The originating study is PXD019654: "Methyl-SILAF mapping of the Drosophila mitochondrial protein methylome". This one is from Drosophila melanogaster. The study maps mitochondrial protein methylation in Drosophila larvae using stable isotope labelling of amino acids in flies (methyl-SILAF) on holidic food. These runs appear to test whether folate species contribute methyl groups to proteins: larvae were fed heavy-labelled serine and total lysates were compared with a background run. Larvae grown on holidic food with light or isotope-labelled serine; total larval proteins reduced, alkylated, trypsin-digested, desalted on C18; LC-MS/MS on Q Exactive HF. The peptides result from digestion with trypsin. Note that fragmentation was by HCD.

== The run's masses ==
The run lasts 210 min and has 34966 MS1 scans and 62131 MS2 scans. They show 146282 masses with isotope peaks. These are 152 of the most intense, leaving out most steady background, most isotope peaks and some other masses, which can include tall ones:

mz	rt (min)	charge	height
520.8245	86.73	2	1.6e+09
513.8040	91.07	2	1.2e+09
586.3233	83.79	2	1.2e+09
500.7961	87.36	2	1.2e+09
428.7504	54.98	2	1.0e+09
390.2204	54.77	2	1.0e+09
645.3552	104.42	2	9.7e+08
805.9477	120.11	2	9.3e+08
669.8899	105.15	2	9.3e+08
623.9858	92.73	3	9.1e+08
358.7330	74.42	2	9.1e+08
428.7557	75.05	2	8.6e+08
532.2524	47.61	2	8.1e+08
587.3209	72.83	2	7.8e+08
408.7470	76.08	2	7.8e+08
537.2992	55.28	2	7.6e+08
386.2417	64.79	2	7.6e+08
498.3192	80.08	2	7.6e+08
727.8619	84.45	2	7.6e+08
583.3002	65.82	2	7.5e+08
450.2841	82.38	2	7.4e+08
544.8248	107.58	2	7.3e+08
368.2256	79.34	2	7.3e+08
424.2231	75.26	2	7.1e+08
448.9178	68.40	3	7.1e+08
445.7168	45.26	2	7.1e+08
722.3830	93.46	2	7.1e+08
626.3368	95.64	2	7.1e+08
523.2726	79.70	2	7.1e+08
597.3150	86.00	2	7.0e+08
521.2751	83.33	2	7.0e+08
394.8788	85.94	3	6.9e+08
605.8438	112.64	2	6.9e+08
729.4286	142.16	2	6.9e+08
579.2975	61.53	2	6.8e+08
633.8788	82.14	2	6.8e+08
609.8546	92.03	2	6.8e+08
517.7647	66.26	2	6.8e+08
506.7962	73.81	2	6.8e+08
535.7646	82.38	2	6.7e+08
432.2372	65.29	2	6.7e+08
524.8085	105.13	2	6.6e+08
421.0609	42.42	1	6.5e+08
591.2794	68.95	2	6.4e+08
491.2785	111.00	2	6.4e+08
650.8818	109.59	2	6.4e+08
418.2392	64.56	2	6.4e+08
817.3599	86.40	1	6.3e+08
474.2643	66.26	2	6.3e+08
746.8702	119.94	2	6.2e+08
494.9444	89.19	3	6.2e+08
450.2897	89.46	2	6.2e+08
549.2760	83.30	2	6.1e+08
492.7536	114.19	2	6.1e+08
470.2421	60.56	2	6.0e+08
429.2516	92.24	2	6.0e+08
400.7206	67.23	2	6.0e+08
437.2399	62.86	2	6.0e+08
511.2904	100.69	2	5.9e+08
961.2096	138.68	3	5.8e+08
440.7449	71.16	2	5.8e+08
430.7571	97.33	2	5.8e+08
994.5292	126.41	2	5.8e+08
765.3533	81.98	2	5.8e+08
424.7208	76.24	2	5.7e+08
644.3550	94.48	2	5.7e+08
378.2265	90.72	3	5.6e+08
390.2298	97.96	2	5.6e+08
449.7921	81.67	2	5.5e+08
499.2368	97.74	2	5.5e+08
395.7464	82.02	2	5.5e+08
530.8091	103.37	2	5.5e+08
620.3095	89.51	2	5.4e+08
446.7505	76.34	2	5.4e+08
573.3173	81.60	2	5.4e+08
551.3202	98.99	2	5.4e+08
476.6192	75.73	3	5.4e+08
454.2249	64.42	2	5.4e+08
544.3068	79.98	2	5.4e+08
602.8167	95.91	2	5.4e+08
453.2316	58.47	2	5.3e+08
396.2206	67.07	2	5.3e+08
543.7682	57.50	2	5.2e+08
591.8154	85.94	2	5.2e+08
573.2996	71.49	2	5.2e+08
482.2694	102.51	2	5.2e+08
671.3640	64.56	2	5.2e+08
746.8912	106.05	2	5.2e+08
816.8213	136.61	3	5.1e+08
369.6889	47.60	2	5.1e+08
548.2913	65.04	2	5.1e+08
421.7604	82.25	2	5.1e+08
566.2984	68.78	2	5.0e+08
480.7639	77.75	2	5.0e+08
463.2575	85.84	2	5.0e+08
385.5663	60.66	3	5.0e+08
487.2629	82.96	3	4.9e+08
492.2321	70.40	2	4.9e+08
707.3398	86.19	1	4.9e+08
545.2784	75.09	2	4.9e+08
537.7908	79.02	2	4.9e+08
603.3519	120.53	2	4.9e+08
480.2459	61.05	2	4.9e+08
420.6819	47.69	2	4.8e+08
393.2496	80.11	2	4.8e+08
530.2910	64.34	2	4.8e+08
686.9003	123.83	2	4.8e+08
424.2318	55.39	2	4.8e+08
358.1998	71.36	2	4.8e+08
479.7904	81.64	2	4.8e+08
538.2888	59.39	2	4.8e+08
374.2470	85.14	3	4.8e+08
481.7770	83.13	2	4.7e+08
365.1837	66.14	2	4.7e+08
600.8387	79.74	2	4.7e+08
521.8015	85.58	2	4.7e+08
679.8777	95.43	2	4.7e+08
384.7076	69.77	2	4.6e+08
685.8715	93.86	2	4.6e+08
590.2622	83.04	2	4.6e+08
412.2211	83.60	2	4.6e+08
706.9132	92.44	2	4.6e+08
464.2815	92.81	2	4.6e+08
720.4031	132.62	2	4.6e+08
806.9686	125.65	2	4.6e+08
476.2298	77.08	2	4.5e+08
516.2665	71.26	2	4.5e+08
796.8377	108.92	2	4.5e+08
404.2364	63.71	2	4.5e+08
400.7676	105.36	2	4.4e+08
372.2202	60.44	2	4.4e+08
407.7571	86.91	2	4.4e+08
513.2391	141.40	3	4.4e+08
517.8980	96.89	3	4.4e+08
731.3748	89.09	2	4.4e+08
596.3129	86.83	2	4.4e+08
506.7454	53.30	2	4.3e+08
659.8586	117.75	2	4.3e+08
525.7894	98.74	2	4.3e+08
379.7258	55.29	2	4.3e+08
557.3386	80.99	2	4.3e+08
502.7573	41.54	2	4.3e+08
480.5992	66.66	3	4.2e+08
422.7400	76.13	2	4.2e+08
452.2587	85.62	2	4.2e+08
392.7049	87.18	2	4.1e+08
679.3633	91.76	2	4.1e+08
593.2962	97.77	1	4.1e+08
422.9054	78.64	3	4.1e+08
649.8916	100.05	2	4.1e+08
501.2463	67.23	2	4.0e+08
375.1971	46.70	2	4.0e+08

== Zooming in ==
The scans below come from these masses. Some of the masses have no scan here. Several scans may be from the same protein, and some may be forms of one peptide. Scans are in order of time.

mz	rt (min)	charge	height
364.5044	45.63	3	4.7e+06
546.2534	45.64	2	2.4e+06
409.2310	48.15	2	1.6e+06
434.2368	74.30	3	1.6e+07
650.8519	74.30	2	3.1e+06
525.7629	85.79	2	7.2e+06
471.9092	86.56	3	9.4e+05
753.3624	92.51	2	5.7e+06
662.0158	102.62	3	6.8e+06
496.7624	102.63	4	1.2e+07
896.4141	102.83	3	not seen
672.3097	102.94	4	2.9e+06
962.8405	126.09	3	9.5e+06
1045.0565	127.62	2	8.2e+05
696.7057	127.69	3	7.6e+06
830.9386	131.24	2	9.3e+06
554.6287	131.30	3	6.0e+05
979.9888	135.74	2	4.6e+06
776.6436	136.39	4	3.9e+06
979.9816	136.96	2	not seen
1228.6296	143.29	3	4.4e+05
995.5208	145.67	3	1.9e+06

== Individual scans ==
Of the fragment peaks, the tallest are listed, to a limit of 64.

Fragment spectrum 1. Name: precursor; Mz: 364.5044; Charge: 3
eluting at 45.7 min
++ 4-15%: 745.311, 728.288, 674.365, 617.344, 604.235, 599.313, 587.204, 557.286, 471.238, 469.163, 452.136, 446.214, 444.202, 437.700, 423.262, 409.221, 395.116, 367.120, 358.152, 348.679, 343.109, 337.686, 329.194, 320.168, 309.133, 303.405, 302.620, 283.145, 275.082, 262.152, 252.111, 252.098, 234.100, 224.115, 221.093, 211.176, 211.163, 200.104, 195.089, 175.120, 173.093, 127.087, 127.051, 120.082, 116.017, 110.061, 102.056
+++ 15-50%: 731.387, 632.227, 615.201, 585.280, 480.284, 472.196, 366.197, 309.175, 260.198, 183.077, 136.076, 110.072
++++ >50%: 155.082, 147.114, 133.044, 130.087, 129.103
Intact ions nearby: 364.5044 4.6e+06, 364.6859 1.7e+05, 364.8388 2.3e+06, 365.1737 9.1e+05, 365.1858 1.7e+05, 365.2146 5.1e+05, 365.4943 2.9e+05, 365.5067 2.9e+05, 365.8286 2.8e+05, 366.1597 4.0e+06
Call: EAC[+57.0215]GGHGYLK
Assignment confidence: very high
Competing matches: n/a
Source protein: Acyl-coenzyme A oxidase (Acox3, Q9VMD7)
Ion assignments:
- C(cam) immonium, 133.044
- y1-H2O, 129.103
- y1, 147.114
- y1-NH3, 130.087
- b2-H2O, 183.077
- y4, 480.284
- y7 2+, 366.197
- H immonium, 110.072
- Y immonium, 136.076
- y5 2+, 309.175
- y7, 731.387
- y2, 260.198
- y8 2+, 446.214
- a1, 102.056
- a2, 173.093
- b3-H2O, 343.109
- y8-NH3 2+, 437.700
- int. GGH, 252.111
- y5, 617.344
- int. GH, 195.089
- int. GGHG, 309.133
- y6 2+, 337.686
- y6, 674.365
- int. HGY, 358.152
- int. HGYL, 471.238
- int. GY, 221.093
- y3, 423.262
- int. C[+57.0215]GG, 275.082

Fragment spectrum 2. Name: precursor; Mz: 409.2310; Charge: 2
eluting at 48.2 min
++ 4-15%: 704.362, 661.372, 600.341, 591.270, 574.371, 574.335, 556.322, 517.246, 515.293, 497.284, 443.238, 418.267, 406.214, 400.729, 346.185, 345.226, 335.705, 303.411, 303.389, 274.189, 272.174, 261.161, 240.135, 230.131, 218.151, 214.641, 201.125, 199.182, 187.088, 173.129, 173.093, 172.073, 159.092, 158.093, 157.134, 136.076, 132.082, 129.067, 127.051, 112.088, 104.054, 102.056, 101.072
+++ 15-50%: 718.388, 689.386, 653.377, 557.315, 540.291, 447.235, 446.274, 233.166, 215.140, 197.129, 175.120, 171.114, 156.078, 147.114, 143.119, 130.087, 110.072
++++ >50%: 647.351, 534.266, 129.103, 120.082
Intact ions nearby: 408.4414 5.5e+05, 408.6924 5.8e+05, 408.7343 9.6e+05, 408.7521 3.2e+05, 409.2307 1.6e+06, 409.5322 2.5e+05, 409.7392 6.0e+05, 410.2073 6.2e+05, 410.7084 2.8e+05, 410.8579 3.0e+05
Call: VALSTNGR
Assignment confidence: very high
Competing matches: n/a
Source protein: Acyl-coenzyme A oxidase (Acox3, Q9VMD7)
Ion assignments:
- y6, 647.351
- y5, 534.266
- a2, 143.119
- b2, 171.114
- y7, 718.388
- y1, 175.120
- y4, 447.235
- R-NH3 immonium, 112.088
- y1-NH3, 158.093
- y3, 346.185

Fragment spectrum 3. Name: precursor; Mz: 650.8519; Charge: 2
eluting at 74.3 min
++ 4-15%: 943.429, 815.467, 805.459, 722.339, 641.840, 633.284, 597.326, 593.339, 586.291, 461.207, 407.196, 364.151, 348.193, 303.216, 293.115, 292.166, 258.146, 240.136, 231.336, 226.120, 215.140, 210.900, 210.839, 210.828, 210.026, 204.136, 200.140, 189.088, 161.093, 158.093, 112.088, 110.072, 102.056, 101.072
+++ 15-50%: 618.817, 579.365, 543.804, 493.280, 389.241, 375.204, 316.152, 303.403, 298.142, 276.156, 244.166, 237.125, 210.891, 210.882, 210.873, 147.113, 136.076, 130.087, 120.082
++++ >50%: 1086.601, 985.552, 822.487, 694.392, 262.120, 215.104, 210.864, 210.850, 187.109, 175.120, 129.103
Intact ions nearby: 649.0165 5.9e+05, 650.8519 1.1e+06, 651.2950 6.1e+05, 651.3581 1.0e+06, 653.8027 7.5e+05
Call: DVTYKDYLKR
Assignment confidence: very high
Competing matches: n/a
Source protein: Acyl-coenzyme A oxidase (Acox3, Q9VMD7)
Ion assignments:
- a2, 187.109
- y5, 694.392
- y6, 822.487
- y1, 175.120
- b2, 215.104
- y8, 1086.601
- y7, 985.552
- y4, 579.365
- b3, 316.152
- b3-H2O, 298.142
- Y immonium, 136.076
- y8 2+, 543.804
- y7 2+, 493.280
- int. YK, 292.166
- y9 2+, 593.339
- b6, 722.339
- precursor-H2O 2+, 641.840
- b4-H2O, 461.207
- y6-NH3, 805.459
- y2, 303.216
- y1-NH3, 158.093
- int. YKD, 407.196
- R-NH3 immonium, 112.088

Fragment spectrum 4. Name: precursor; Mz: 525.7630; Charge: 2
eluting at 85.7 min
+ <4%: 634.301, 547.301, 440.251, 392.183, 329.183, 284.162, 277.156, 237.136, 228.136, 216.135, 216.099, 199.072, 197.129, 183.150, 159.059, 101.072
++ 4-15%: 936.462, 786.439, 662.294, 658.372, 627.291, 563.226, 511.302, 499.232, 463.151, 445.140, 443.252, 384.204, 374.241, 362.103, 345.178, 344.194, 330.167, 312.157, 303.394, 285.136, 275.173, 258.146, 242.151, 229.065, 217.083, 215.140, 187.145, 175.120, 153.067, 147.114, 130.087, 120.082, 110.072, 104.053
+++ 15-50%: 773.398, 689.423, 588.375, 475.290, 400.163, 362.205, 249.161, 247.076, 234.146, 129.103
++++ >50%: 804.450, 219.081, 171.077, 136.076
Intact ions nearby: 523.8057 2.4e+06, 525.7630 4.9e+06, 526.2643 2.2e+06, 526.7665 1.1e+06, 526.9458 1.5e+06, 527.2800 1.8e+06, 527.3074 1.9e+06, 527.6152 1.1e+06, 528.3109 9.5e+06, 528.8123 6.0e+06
Call: DMDTILQSK
Assignment confidence: very high
Competing matches: n/a
Source protein: Acyl-coenzyme A oxidase (Acox3, Q9VMD7)
Ion assignments:
- a2, 219.081
- y7, 804.450
- y4, 475.290
- b2, 247.076
- y6, 689.423
- y2, 234.146
- y1-H2O, 129.103
- y5, 588.375
- y3, 362.205
- int. DTI, 330.167
- y3-H2O, 344.194
- y1, 147.114
- y3-NH3, 345.178
- int. DTI-H2O, 312.157
- y7-H2O, 786.439
- int. DT, 217.083
- y1-NH3, 130.087
- b4-H2O, 445.140
- int. DTIL, 443.252
- int. LQ, 242.151
- b3, 362.103
- M immonium, 104.053
- b4, 463.151
- int. TI-CO, 187.145
- int. TI, 215.140
- b2-H2O, 229.065
- int. QS, 216.099
- Q immonium, 101.072
- y2-H2O, 216.135
- int. DT-H2O, 199.072
- int. TI-H2O, 197.129
- int. LQS, 329.183

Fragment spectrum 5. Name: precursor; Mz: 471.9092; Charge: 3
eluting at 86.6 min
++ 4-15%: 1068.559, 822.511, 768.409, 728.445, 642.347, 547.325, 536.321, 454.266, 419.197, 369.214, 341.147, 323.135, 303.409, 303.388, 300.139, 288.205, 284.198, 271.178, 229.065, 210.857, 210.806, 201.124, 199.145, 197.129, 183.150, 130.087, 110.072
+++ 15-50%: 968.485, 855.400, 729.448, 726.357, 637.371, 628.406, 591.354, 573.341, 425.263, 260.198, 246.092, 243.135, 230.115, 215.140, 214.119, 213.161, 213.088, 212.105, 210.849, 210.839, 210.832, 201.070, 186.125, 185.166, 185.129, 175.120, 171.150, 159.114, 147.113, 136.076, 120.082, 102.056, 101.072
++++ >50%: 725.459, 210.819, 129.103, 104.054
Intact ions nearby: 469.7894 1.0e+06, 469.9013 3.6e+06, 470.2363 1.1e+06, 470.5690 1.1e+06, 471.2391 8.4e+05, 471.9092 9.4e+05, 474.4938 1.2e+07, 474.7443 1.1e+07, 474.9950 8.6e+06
Call: MNVVLEGEDHIR with an M+2 precursor
Assignment confidence: very high
Competing matches: n/a
Source protein: Acyl-coenzyme A oxidase (Acox3, Q9VMD7)
Ion assignments:
- M immonium, 104.054
- y6, 726.357
- y1, 175.120
- y7, 855.400
- b2, 246.092
- y8, 968.485
- y3, 425.263
- E immonium, 102.056
- H immonium, 110.072
- y2, 288.205
- b2-NH3, 229.065
- y7-H2O 2+, 419.197
- y2-NH3, 271.178

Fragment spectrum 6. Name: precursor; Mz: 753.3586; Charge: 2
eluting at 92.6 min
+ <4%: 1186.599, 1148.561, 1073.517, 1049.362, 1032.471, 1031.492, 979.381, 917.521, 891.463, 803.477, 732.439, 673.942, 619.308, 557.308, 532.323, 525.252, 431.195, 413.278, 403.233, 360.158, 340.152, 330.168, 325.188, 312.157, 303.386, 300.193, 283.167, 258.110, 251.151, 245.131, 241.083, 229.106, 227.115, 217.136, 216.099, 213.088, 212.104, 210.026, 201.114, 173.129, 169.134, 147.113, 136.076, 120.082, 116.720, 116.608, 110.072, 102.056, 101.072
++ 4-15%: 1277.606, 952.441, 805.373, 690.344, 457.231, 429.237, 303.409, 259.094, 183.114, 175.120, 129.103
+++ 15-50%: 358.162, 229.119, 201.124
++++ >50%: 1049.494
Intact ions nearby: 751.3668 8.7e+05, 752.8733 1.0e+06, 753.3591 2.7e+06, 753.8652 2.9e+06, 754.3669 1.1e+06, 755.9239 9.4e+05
Call: VEEVPFDASEVER
Assignment confidence: high
Competing matches: n/a
Source protein: LP07417p (BcDNA:LP07417, Q9W5E7)
Ion assignments:
- y9, 1049.494
- b3, 358.162
- b2, 229.119
- a2, 201.124
- y6, 690.344
- y1, 175.120
- y8, 952.441
- y11, 1277.606
- int. EE, 259.094
- b4, 457.231
- y7, 805.373
- a4, 429.237
- y10, 1148.561
- y5, 619.308
- int. PF-CO, 217.136
- y9 2+, 525.252
- E immonium, 102.056
- int. PFD, 360.158
- b3-H2O, 340.152
- y9-NH3, 1032.471
- F immonium, 120.082
- a3, 330.168
- y9-H2O, 1031.492
- int. PFDA, 431.195
- int. EE-H2O, 241.083
- y3, 403.233
- int. PF, 245.131

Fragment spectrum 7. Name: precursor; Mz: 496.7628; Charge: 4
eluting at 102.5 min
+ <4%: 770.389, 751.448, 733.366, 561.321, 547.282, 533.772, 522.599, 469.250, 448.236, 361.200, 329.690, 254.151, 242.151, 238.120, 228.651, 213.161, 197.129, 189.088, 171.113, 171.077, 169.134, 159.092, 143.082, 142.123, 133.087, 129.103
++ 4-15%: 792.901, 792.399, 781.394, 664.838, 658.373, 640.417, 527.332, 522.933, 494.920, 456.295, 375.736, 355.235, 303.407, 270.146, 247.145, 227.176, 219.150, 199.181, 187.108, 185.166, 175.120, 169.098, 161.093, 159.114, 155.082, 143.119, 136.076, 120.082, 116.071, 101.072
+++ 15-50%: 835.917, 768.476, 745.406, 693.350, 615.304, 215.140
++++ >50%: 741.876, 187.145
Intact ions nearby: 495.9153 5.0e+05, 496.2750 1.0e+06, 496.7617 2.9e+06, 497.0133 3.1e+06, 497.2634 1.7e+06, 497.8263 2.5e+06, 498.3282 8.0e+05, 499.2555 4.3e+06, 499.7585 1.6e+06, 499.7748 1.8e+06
Call: TLVSTPGVYERPHWWR
Assignment confidence: very high
Competing matches: n/a
Source protein: Acyl-coenzyme A oxidase (Acox3, Q9VMD7)
Ion assignments:
- a2, 187.145
- y11 2+, 741.876
- y10 2+, 693.350
- b2, 215.140
- y8 2+, 615.304
- y13 2+, 835.917
- y9 2+, 664.838
- y11 3+, 494.920
- y1, 175.120
- y12 2+ isotope, 792.901
- int. PG, 155.082
- y5, 781.394
- y12 2+, 792.399
- Y immonium, 136.076
- int. VS-CO, 159.114
- int. VS, 187.108
- int. VS-H2O, 169.098
- int. LV-CO, 185.166
- int. ST-CO, 161.093
- y11-NH3 2+, 733.366
- y6 2+, 469.250
- y7 2+, 533.772
- int. PGV, 254.151
- int. ST, 189.088
- int. ST-H2O, 171.077
- b2-H2O, 197.129
- y2, 361.200
- W immonium, 159.092
- int. LV, 213.161
- y3, 547.282
Likely interfering peptide: FVSPIC[+57.0215]LR, charge 2, m/z 496.28; its peaks: b2 247.145, y3 448.236, y4 561.321, y5 658.373, y6 745.406

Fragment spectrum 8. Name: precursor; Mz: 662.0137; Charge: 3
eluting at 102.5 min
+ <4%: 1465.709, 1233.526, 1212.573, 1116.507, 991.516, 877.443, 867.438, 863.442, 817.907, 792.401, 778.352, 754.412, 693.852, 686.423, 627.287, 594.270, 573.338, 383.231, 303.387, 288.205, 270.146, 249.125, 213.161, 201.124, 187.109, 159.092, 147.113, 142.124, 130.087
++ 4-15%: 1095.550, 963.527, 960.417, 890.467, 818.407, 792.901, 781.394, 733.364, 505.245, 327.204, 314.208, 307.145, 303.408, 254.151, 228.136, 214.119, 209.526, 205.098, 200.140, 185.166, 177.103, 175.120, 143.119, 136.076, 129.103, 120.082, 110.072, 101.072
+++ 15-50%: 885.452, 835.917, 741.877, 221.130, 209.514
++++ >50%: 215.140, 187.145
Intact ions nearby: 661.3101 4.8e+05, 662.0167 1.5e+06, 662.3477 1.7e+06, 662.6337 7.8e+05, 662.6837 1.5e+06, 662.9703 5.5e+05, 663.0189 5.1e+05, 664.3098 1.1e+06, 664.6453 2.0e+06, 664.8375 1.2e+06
The same neutral mass as scan 7, in a different charge state and at about the same time. Shared peaks include scan 7's b2, y1, y5, y11 2+, y12 2+ and y13 2+.
Call: TLVSTPGVYERPHWWR
Assignment confidence: high
Competing matches: n/a
Source protein: Acyl-coenzyme A oxidase (Acox3, Q9VMD7)
Ion assignments:
- a2, 187.145
- b2, 215.140
- y13 2+, 835.917
- y14 2+, 885.452
- y11 2+, 741.877
- y1, 175.120
- Y immonium, 136.076
- y5, 781.394
- y11-NH3 2+, 733.364
- int. LV-CO, 185.166
- y12 2+ isotope, 792.901
- b3, 314.208
- H immonium, 110.072
- int. PGV, 254.151
- y12 2+, 792.401
- int. LV, 213.161
- y8-NH3, 1212.573
- W immonium, 159.092
- int. VS, 187.109
- b4-H2O, 383.231
- y11-NH3, 1465.709

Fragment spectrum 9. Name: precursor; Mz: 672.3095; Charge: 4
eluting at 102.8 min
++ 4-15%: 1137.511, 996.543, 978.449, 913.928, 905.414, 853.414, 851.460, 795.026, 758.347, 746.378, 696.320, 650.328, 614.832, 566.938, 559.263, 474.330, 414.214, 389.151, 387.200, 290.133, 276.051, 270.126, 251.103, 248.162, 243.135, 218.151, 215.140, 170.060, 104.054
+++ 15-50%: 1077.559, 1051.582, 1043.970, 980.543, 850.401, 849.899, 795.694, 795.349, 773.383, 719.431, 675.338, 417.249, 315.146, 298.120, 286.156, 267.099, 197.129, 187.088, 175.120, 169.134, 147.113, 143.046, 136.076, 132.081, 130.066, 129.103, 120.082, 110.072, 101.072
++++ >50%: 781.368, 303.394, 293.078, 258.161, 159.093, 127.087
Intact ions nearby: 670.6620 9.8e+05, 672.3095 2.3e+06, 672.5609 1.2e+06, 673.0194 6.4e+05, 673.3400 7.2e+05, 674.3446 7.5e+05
Call: VWQWMEQHPDYQREPGSDLER
Assignment confidence: very high
Competing matches: n/a
Source protein: Acyl-coenzyme A oxidase (Acox3, Q9VMD7)
Ion assignments:
- y13 2+, 781.368
- a2, 258.161
- W immonium, 159.093
- b2, 286.156
- Y immonium, 136.076
- y1, 175.120
- H immonium, 110.072
- y3, 417.249
- y14 2+ isotope, 850.401
- Q immonium, 101.072
- y11 2+, 675.338
- y17 2+, 1043.970
- y14 2+, 849.899
- y7, 773.383
- y16 2+, 978.449
- y15-NH3 2+, 905.414
- y18 3+, 758.347
- y17 3+, 696.320
- y15 2+, 913.928
- y7 2+, 387.200
- y14 3+, 566.938
- b3, 414.214
- b19 3+, 795.026
- int. MEQ, 389.151
- M immonium, 104.054

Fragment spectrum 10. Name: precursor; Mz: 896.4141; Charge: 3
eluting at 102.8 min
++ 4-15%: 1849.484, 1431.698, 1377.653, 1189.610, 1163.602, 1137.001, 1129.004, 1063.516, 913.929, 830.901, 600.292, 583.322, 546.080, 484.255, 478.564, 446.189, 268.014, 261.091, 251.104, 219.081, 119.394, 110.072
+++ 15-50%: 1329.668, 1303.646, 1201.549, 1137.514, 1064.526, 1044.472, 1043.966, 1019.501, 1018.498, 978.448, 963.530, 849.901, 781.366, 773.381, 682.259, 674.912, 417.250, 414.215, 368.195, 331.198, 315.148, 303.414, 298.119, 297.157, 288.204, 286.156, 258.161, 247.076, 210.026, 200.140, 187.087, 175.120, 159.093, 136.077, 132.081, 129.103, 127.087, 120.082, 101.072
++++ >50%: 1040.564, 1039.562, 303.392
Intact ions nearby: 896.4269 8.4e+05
Call: VWQWMEQHPDYQREPGSDLER with an M+1 precursor
Assignment confidence: very high
Competing matches: n/a
Source protein: Acyl-coenzyme A oxidase (Acox3, Q9VMD7)
Ion assignments:
- y17 2+ isotope, 1044.472
- b2, 286.156
- y1, 175.120
- b3, 414.215
- a2, 258.161
- y13 2+, 781.366
- Q immonium, 101.072
- W immonium, 159.093
- y3, 417.250
- Y immonium, 136.077
- y14 2+, 849.901
- y17 2+, 1043.966
- y16 2+, 978.448
- y7, 773.381
- y15 2+, 913.929
- y18 2+, 1137.001
- int. QWM, 446.189
- b4, 600.292
- H immonium, 110.072

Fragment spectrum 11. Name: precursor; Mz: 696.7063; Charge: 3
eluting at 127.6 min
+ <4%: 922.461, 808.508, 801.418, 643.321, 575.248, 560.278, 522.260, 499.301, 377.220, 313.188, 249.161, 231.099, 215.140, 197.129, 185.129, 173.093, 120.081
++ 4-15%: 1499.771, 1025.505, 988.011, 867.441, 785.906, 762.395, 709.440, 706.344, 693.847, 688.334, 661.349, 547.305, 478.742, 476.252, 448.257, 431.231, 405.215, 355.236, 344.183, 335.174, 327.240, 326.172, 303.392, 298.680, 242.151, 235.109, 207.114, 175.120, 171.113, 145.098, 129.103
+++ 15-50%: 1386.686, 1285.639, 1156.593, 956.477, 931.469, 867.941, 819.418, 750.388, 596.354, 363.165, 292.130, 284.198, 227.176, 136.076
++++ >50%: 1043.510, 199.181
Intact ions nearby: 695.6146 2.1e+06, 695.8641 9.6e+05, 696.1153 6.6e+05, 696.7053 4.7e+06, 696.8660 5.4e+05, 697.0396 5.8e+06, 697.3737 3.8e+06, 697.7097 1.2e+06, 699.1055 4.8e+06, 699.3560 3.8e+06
Call: ILGAYALTEISHGTNALGMR
Assignment confidence: very high
Competing matches: n/a
Source protein: Acyl-coenzyme A oxidase (Acox3, Q9VMD7)
Ion assignments:
- a2, 199.181
- y10, 1043.510
- y8, 819.418
- b2, 227.176
- y18 2+, 931.469
- Y immonium, 136.076
- y9, 956.477
- y11, 1156.593
- y13, 1386.686
- b3, 284.198
- int. GAY, 292.130
- int. GAYA, 363.165
- y16 2+ isotope, 867.941
- y12, 1285.639
- y14 2+, 750.388
- y15 2+, 785.906
- y13 2+, 693.847
- int. LGA, 242.151
- y16 2+, 867.441
- y1, 175.120
- y14, 1499.771
- int. AY, 235.109
- y7, 762.395
- y19 2+, 988.011
- y10-H2O, 1025.505
- b4, 355.236
- int. LGAY, 405.215
- y6, 661.349
- int. LG, 171.113
- a4, 327.240
- int. LTE-H2O, 326.172
- int. AY-CO, 207.114
- y5, 547.305
- int. LTE, 344.183
- y9 2+, 478.742
- int. TE, 231.099
- y18-H2O 2+, 922.461
- int. LT, 215.140
- y10 2+, 522.260
- int. LT-H2O, 197.129
- y12 2+, 643.321
- int. AL, 185.129

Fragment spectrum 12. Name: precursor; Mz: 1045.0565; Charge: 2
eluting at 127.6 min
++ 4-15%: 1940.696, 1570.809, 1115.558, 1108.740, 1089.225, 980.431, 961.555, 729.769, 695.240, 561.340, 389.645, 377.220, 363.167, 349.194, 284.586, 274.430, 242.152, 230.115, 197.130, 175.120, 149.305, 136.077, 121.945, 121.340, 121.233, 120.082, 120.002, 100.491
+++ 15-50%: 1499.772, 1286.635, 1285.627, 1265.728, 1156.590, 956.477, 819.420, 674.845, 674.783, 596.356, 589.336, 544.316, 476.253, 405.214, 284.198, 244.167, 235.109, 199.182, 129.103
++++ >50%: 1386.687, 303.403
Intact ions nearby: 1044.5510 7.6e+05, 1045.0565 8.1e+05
Call: ILGAYALTEISHGTNALGMR with an M+1 precursor
Assignment confidence: high
Competing matches: n/a
Source protein: Acyl-coenzyme A oxidase (Acox3, Q9VMD7)
Ion assignments:
- y13, 1386.687
- y14, 1499.772
- y8, 819.420
- y11, 1156.590
- y9, 956.477
- b6, 589.336
- b3, 284.198
- a2, 199.182
- y12 isotope, 1286.635
- y12, 1285.627
- int. LGAY, 405.214
- y15, 1570.809
- Y immonium, 136.077
- int. GAYA, 363.167
- int. LGA, 242.152
- a6, 561.340
- y1, 175.120

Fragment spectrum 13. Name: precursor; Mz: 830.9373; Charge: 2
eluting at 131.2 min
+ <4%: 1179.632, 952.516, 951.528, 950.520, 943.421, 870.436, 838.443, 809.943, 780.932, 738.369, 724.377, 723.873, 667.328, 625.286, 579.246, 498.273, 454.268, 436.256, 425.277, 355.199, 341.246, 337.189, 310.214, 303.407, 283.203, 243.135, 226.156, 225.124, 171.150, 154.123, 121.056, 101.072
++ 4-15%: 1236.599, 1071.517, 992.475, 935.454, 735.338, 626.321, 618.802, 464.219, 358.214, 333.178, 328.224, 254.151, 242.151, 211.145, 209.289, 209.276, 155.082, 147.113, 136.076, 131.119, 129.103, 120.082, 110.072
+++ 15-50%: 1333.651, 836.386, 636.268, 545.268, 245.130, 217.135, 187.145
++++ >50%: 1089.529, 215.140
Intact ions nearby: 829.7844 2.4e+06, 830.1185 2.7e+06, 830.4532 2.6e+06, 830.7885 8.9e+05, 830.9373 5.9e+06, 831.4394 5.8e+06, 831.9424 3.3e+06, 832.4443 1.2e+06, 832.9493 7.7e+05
Call: TLLPFPGVTVGDMGEK
Assignment confidence: very high
Competing matches: n/a
Source protein: Acyl-coenzyme A oxidase (Acox3, Q9VMD7)
Ion assignments:
- y11, 1089.529
- b2, 215.140
- a2, 187.145
- y13, 1333.651
- int. PF-CO, 217.135
- y11 2+, 545.268
- int. PF, 245.130
- y8, 836.386
- y6, 636.268
- y10, 992.475
- y4, 464.219
- y12, 1236.599
- int. PGV, 254.151
- y7, 735.338
- F immonium, 120.082
- b3, 328.224
- y12 2+, 618.802
- y3, 333.178
- int. PG, 155.082
- int. LP, 211.145
- y9, 935.454
- y1-H2O, 129.103
- y11-H2O, 1071.517
- int. LPF, 358.214
- y1, 147.113
- y13 2+, 667.328
- y14 2+ isotope, 724.377
- y14 2+, 723.873
- int. PGVTV, 454.268
- int. PGVT, 355.199
- b4, 425.277
- int. PFPGV, 498.273
- y5, 579.246
- b3-H2O, 310.214

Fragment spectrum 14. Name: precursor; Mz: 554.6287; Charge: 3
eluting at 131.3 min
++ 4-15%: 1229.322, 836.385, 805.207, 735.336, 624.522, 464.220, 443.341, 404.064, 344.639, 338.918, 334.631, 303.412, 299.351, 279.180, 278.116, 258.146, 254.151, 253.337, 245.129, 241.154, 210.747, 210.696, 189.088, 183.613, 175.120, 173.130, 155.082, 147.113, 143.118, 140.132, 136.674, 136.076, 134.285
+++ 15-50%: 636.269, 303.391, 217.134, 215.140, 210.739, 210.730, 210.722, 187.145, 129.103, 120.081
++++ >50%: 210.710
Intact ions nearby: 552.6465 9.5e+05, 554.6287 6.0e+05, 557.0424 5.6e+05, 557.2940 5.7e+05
Call: TLLPFPGVTVGDMGEK with an M+1 precursor
Assignment confidence: high
Competing matches: n/a
Source protein: Acyl-coenzyme A oxidase (Acox3, Q9VMD7)
Ion assignments:
- a2, 187.145
- b2, 215.140
- y6, 636.269
- F immonium, 120.081
- y1-H2O, 129.103
- y4, 464.220
- y7, 735.336
- y8, 836.385
- y1, 147.113
- y2-H2O, 258.146
- int. PGV, 254.151

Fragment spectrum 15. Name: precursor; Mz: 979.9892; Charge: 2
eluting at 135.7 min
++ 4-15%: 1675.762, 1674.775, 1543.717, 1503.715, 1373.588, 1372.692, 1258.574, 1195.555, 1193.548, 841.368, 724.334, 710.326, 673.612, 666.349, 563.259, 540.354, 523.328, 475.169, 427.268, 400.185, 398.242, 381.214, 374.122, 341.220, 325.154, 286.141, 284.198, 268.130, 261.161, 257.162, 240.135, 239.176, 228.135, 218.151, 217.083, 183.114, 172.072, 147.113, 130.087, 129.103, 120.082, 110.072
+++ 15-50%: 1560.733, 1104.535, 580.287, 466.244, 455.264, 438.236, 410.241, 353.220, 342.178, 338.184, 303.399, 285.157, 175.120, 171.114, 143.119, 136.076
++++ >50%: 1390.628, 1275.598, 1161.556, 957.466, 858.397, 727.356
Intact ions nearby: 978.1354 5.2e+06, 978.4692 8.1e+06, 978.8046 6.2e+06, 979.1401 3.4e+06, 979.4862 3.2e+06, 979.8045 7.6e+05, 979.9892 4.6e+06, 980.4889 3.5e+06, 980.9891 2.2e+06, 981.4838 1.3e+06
Call: IGLNGIDNGFVMFNQYR with an M+1 precursor
Assignment confidence: very high
Competing matches: n/a
Source protein: Acyl-coenzyme A oxidase (Acox3, Q9VMD7)
Ion assignments:
- y6, 858.397
- y11, 1390.628
- y7, 957.466
- y9, 1161.556
- y5, 727.356
- y10, 1275.598
- y4, 580.287
- b2, 171.114
- y8, 1104.535
- a2, 143.119
- int. GLN, 285.157
- b5-NH3, 438.236
- y13, 1560.733
- Y immonium, 136.076
- y2, 338.184
- y1, 175.120
- int. GLNG, 342.178
- y3, 466.244
- b5, 455.264
- a5, 427.268
- int. LN, 228.135
- b3, 284.198
- y12, 1503.715
- int. NG, 172.072
- F immonium, 120.082
- b4, 398.242
- int. GID, 286.141
- b4-NH3, 381.214
- int. NGID, 400.185
- y10-NH3, 1258.574
- b7-NH3, 666.349
- y4-NH3, 563.259
- y6-NH3, 841.368
- y14, 1674.775
- y13-NH3, 1543.717
- y5-NH3, 710.326

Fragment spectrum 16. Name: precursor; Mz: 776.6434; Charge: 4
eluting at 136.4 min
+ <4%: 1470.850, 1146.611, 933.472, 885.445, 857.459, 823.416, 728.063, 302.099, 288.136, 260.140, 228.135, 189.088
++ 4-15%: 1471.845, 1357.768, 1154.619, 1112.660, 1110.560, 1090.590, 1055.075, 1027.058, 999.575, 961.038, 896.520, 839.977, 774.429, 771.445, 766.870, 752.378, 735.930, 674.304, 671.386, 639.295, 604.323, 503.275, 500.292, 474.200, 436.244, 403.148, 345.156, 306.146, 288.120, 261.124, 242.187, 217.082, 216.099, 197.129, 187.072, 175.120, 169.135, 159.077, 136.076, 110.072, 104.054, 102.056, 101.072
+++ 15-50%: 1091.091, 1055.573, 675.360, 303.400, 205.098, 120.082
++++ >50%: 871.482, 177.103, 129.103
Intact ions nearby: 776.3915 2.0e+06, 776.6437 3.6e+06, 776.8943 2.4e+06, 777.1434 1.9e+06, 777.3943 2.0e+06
Call: GFTGEDTSQAGMEIHAISSALKPVATWAAR with an M+1 precursor
Assignment confidence: very high
Competing matches: n/a
Source protein: Acyl-coenzyme A oxidase (Acox3, Q9VMD7)
Ion assignments:
- y8, 871.482
- a2, 177.103
- F immonium, 120.082
- b2, 205.098
- y20 2+ isotope, 1055.573
- y21 2+ isotope, 1091.091
- y6, 675.360
- y16 2+, 839.977
- b3, 306.146
- y20 2+, 1055.075
- int. TG, 159.077
- y8 2+, 436.244
- y21 2+, 1090.590
- int. TGED, 403.148
- y9, 999.575
- int. PV-CO, 169.135
- y13, 1357.768
- int. DT, 217.082
- H immonium, 110.072
- y18 2+, 961.038
- b4-H2O, 345.156
- int. TGE, 288.120
- y15 2+, 771.445
- y5, 604.323
- int. LK, 242.187
- int. PV, 197.129
- y7, 774.429
- int. GE, 187.072
- int. SQ, 216.099
- b5-H2O, 474.200
- y9 2+, 500.292
- y17 2+, 896.520
- y1, 175.120
- y10, 1112.660
- y22 2+, 1154.619
- y14 2+, 735.930
- y4, 503.275
- Q immonium, 101.072
- E immonium, 102.056
- M immonium, 104.054
- y14 isotope, 1471.845
- int. GED, 302.099
- int. TS, 189.088
- y14, 1470.850
- b3-H2O, 288.136

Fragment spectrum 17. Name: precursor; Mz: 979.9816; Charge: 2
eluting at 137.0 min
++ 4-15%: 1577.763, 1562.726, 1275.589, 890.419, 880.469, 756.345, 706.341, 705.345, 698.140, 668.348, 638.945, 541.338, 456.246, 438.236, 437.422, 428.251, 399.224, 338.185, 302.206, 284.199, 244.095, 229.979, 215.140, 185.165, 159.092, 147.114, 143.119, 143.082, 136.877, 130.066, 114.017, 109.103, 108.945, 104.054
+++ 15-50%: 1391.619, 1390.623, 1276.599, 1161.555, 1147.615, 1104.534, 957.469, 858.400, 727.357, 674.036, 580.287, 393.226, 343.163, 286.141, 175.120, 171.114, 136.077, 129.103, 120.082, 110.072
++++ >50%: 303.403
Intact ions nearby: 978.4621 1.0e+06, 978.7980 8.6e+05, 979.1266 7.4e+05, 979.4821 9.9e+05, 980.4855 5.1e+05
Call: IGLN[+0.9840]GIDNGFVMFNQYR
Assignment confidence: high
Competing matches: n/a
Source protein: Acyl-coenzyme A oxidase (Acox3, Q9VMD7)
Ion assignments:
- y6, 858.400
- y11 isotope, 1391.619
- y7, 957.469
- Y immonium, 136.077
- y5, 727.357
- y9, 1161.555
- y11, 1390.623
- y1, 175.120
- F immonium, 120.082
- y4, 580.287
- b2, 171.114
- int. IDN, 343.163
- y8, 1104.534
- int. GLN[+0.9840], 286.141
- a2, 143.119
- y10, 1275.589
- b5, 456.246
- a5, 428.251
- b4, 399.224
- y2, 338.185
- b5-H2O, 438.236
- M immonium, 104.054
- b3, 284.199

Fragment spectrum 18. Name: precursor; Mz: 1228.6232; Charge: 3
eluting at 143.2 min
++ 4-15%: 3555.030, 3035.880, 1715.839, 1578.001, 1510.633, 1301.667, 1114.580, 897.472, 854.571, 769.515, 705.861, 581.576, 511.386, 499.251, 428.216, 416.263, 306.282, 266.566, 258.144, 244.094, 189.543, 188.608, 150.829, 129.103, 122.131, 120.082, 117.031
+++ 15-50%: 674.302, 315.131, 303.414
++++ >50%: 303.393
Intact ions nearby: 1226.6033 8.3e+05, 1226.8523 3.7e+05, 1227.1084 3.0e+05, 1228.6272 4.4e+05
Call: NEAIALVDAIAPTDFILN[+0.9840]SPLGMSDGNVYQHLQR
Assignment confidence: very low
Competing matches: NEAIALVDAIAPTDFILNSPLGMSDGNVYQHLQR with an M+1 precursor, very low
Source protein: Acyl-coenzyme A oxidase (Acox3, Q9VMD7), if the peptide is right
Ion assignments (first sequence):
- b3, 315.131
- b2, 244.094
- y9, 1114.580
- b9, 897.472
- b5, 499.251
- F immonium, 120.082
- y3, 416.263
- b4, 428.216

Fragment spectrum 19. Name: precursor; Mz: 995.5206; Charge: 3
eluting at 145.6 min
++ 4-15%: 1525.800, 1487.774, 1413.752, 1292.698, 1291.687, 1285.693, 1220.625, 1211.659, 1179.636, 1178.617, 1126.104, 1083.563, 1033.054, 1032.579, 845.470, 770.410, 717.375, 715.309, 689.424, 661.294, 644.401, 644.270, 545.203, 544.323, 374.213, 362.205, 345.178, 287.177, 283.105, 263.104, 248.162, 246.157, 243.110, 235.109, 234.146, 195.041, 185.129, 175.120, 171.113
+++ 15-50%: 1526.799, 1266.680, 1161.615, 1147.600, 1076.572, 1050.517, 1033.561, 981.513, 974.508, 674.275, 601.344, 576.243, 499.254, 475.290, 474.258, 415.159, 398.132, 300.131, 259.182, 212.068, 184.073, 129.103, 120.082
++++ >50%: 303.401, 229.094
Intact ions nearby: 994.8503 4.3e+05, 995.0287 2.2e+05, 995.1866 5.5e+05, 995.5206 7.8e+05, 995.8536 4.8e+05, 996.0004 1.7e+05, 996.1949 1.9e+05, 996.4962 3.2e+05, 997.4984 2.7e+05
Call: NNADFVAVSPLETVSFLKDMDTILQSK with an M+2 precursor
Assignment confidence: very high
Competing matches: n/a
Source protein: Acyl-coenzyme A oxidase (Acox3, Q9VMD7)
Ion assignments:
- b2, 229.094
- b3, 300.131
- y4, 475.290
- F immonium, 120.082
- y18 2+ isotope, 1033.561
- y21 2+, 1161.615
- b4, 415.159
- y1-H2O, 129.103
- b4-NH3, 398.132
- b2-NH3, 212.068
- y9, 1050.517
- y19 2+, 1076.572
- y13 isotope, 1526.799
- b5-NH3, 545.203
- y13, 1525.800
- b3-NH3, 283.105
- y2, 234.146
- b7-NH3, 715.309
- y18 2+, 1033.054
- y11 isotope, 1292.698
- y6, 689.424
- y20 2+, 1126.104
- b6-NH3, 644.270
- y10, 1178.617
- y11, 1291.687
- b6, 661.294
- y3, 362.205
- y3-NH3, 345.178

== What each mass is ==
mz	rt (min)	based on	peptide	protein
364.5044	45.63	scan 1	EAC[+57.0215]GGHGYLK	Acox3
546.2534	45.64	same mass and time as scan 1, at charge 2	EAC[+57.0215]GGHGYLK	Acox3
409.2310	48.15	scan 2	VALSTNGR	Acox3
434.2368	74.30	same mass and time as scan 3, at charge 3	DVTYKDYLKR	Acox3
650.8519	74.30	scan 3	DVTYKDYLKR	Acox3
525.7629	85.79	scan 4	DMDTILQSK	Acox3
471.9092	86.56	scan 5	MNVVLEGEDHIR with an M+2 precursor	Acox3
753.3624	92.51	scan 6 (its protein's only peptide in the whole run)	VEEVPFDASEVER	LP07417p (Q9W5E7) (rests on one peptide)
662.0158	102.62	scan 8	TLVSTPGVYERPHWWR	Acox3
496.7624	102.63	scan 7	TLVSTPGVYERPHWWR	Acox3
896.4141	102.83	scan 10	VWQWMEQHPDYQREPGSDLER with an M+1 precursor	Acox3
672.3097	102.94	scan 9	VWQWMEQHPDYQREPGSDLER	Acox3
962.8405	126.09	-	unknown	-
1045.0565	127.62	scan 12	ILGAYALTEISHGTNALGMR with an M+1 precursor	Acox3
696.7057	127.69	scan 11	ILGAYALTEISHGTNALGMR	Acox3
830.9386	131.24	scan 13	TLLPFPGVTVGDMGEK	Acox3
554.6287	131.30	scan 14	TLLPFPGVTVGDMGEK with an M+1 precursor	Acox3
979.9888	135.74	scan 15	IGLNGIDNGFVMFNQYR with an M+1 precursor	Acox3
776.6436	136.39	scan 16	GFTGEDTSQAGMEIHAISSALKPVATWAAR with an M+1 precursor	Acox3
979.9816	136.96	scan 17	IGLN[+0.9840]GIDNGFVMFNQYR	Acox3
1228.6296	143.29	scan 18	NEAIALVDAIAPTDFILN[+0.9840]SPLGMSDGNVYQHLQR (only a guess)	Acox3, if the peptide is right
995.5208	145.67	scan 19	NNADFVAVSPLETVSFLKDMDTILQSK with an M+2 precursor	Acox3

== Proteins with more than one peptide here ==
- Scans 1, 2, 3, 4, 5, 7, 8, 9, 10, 11, 12, 13, 14, 15, 16, 17 and 19: 12 peptides of Acyl-coenzyme A oxidase (Acox3, Q9VMD7). These scans cover residues 2-9, 47-58, 63-83, 162-181, 245-277, 395-424, 432-441, 479-505 and 675-700 of its 703 residues. Scan 18 may belong here too.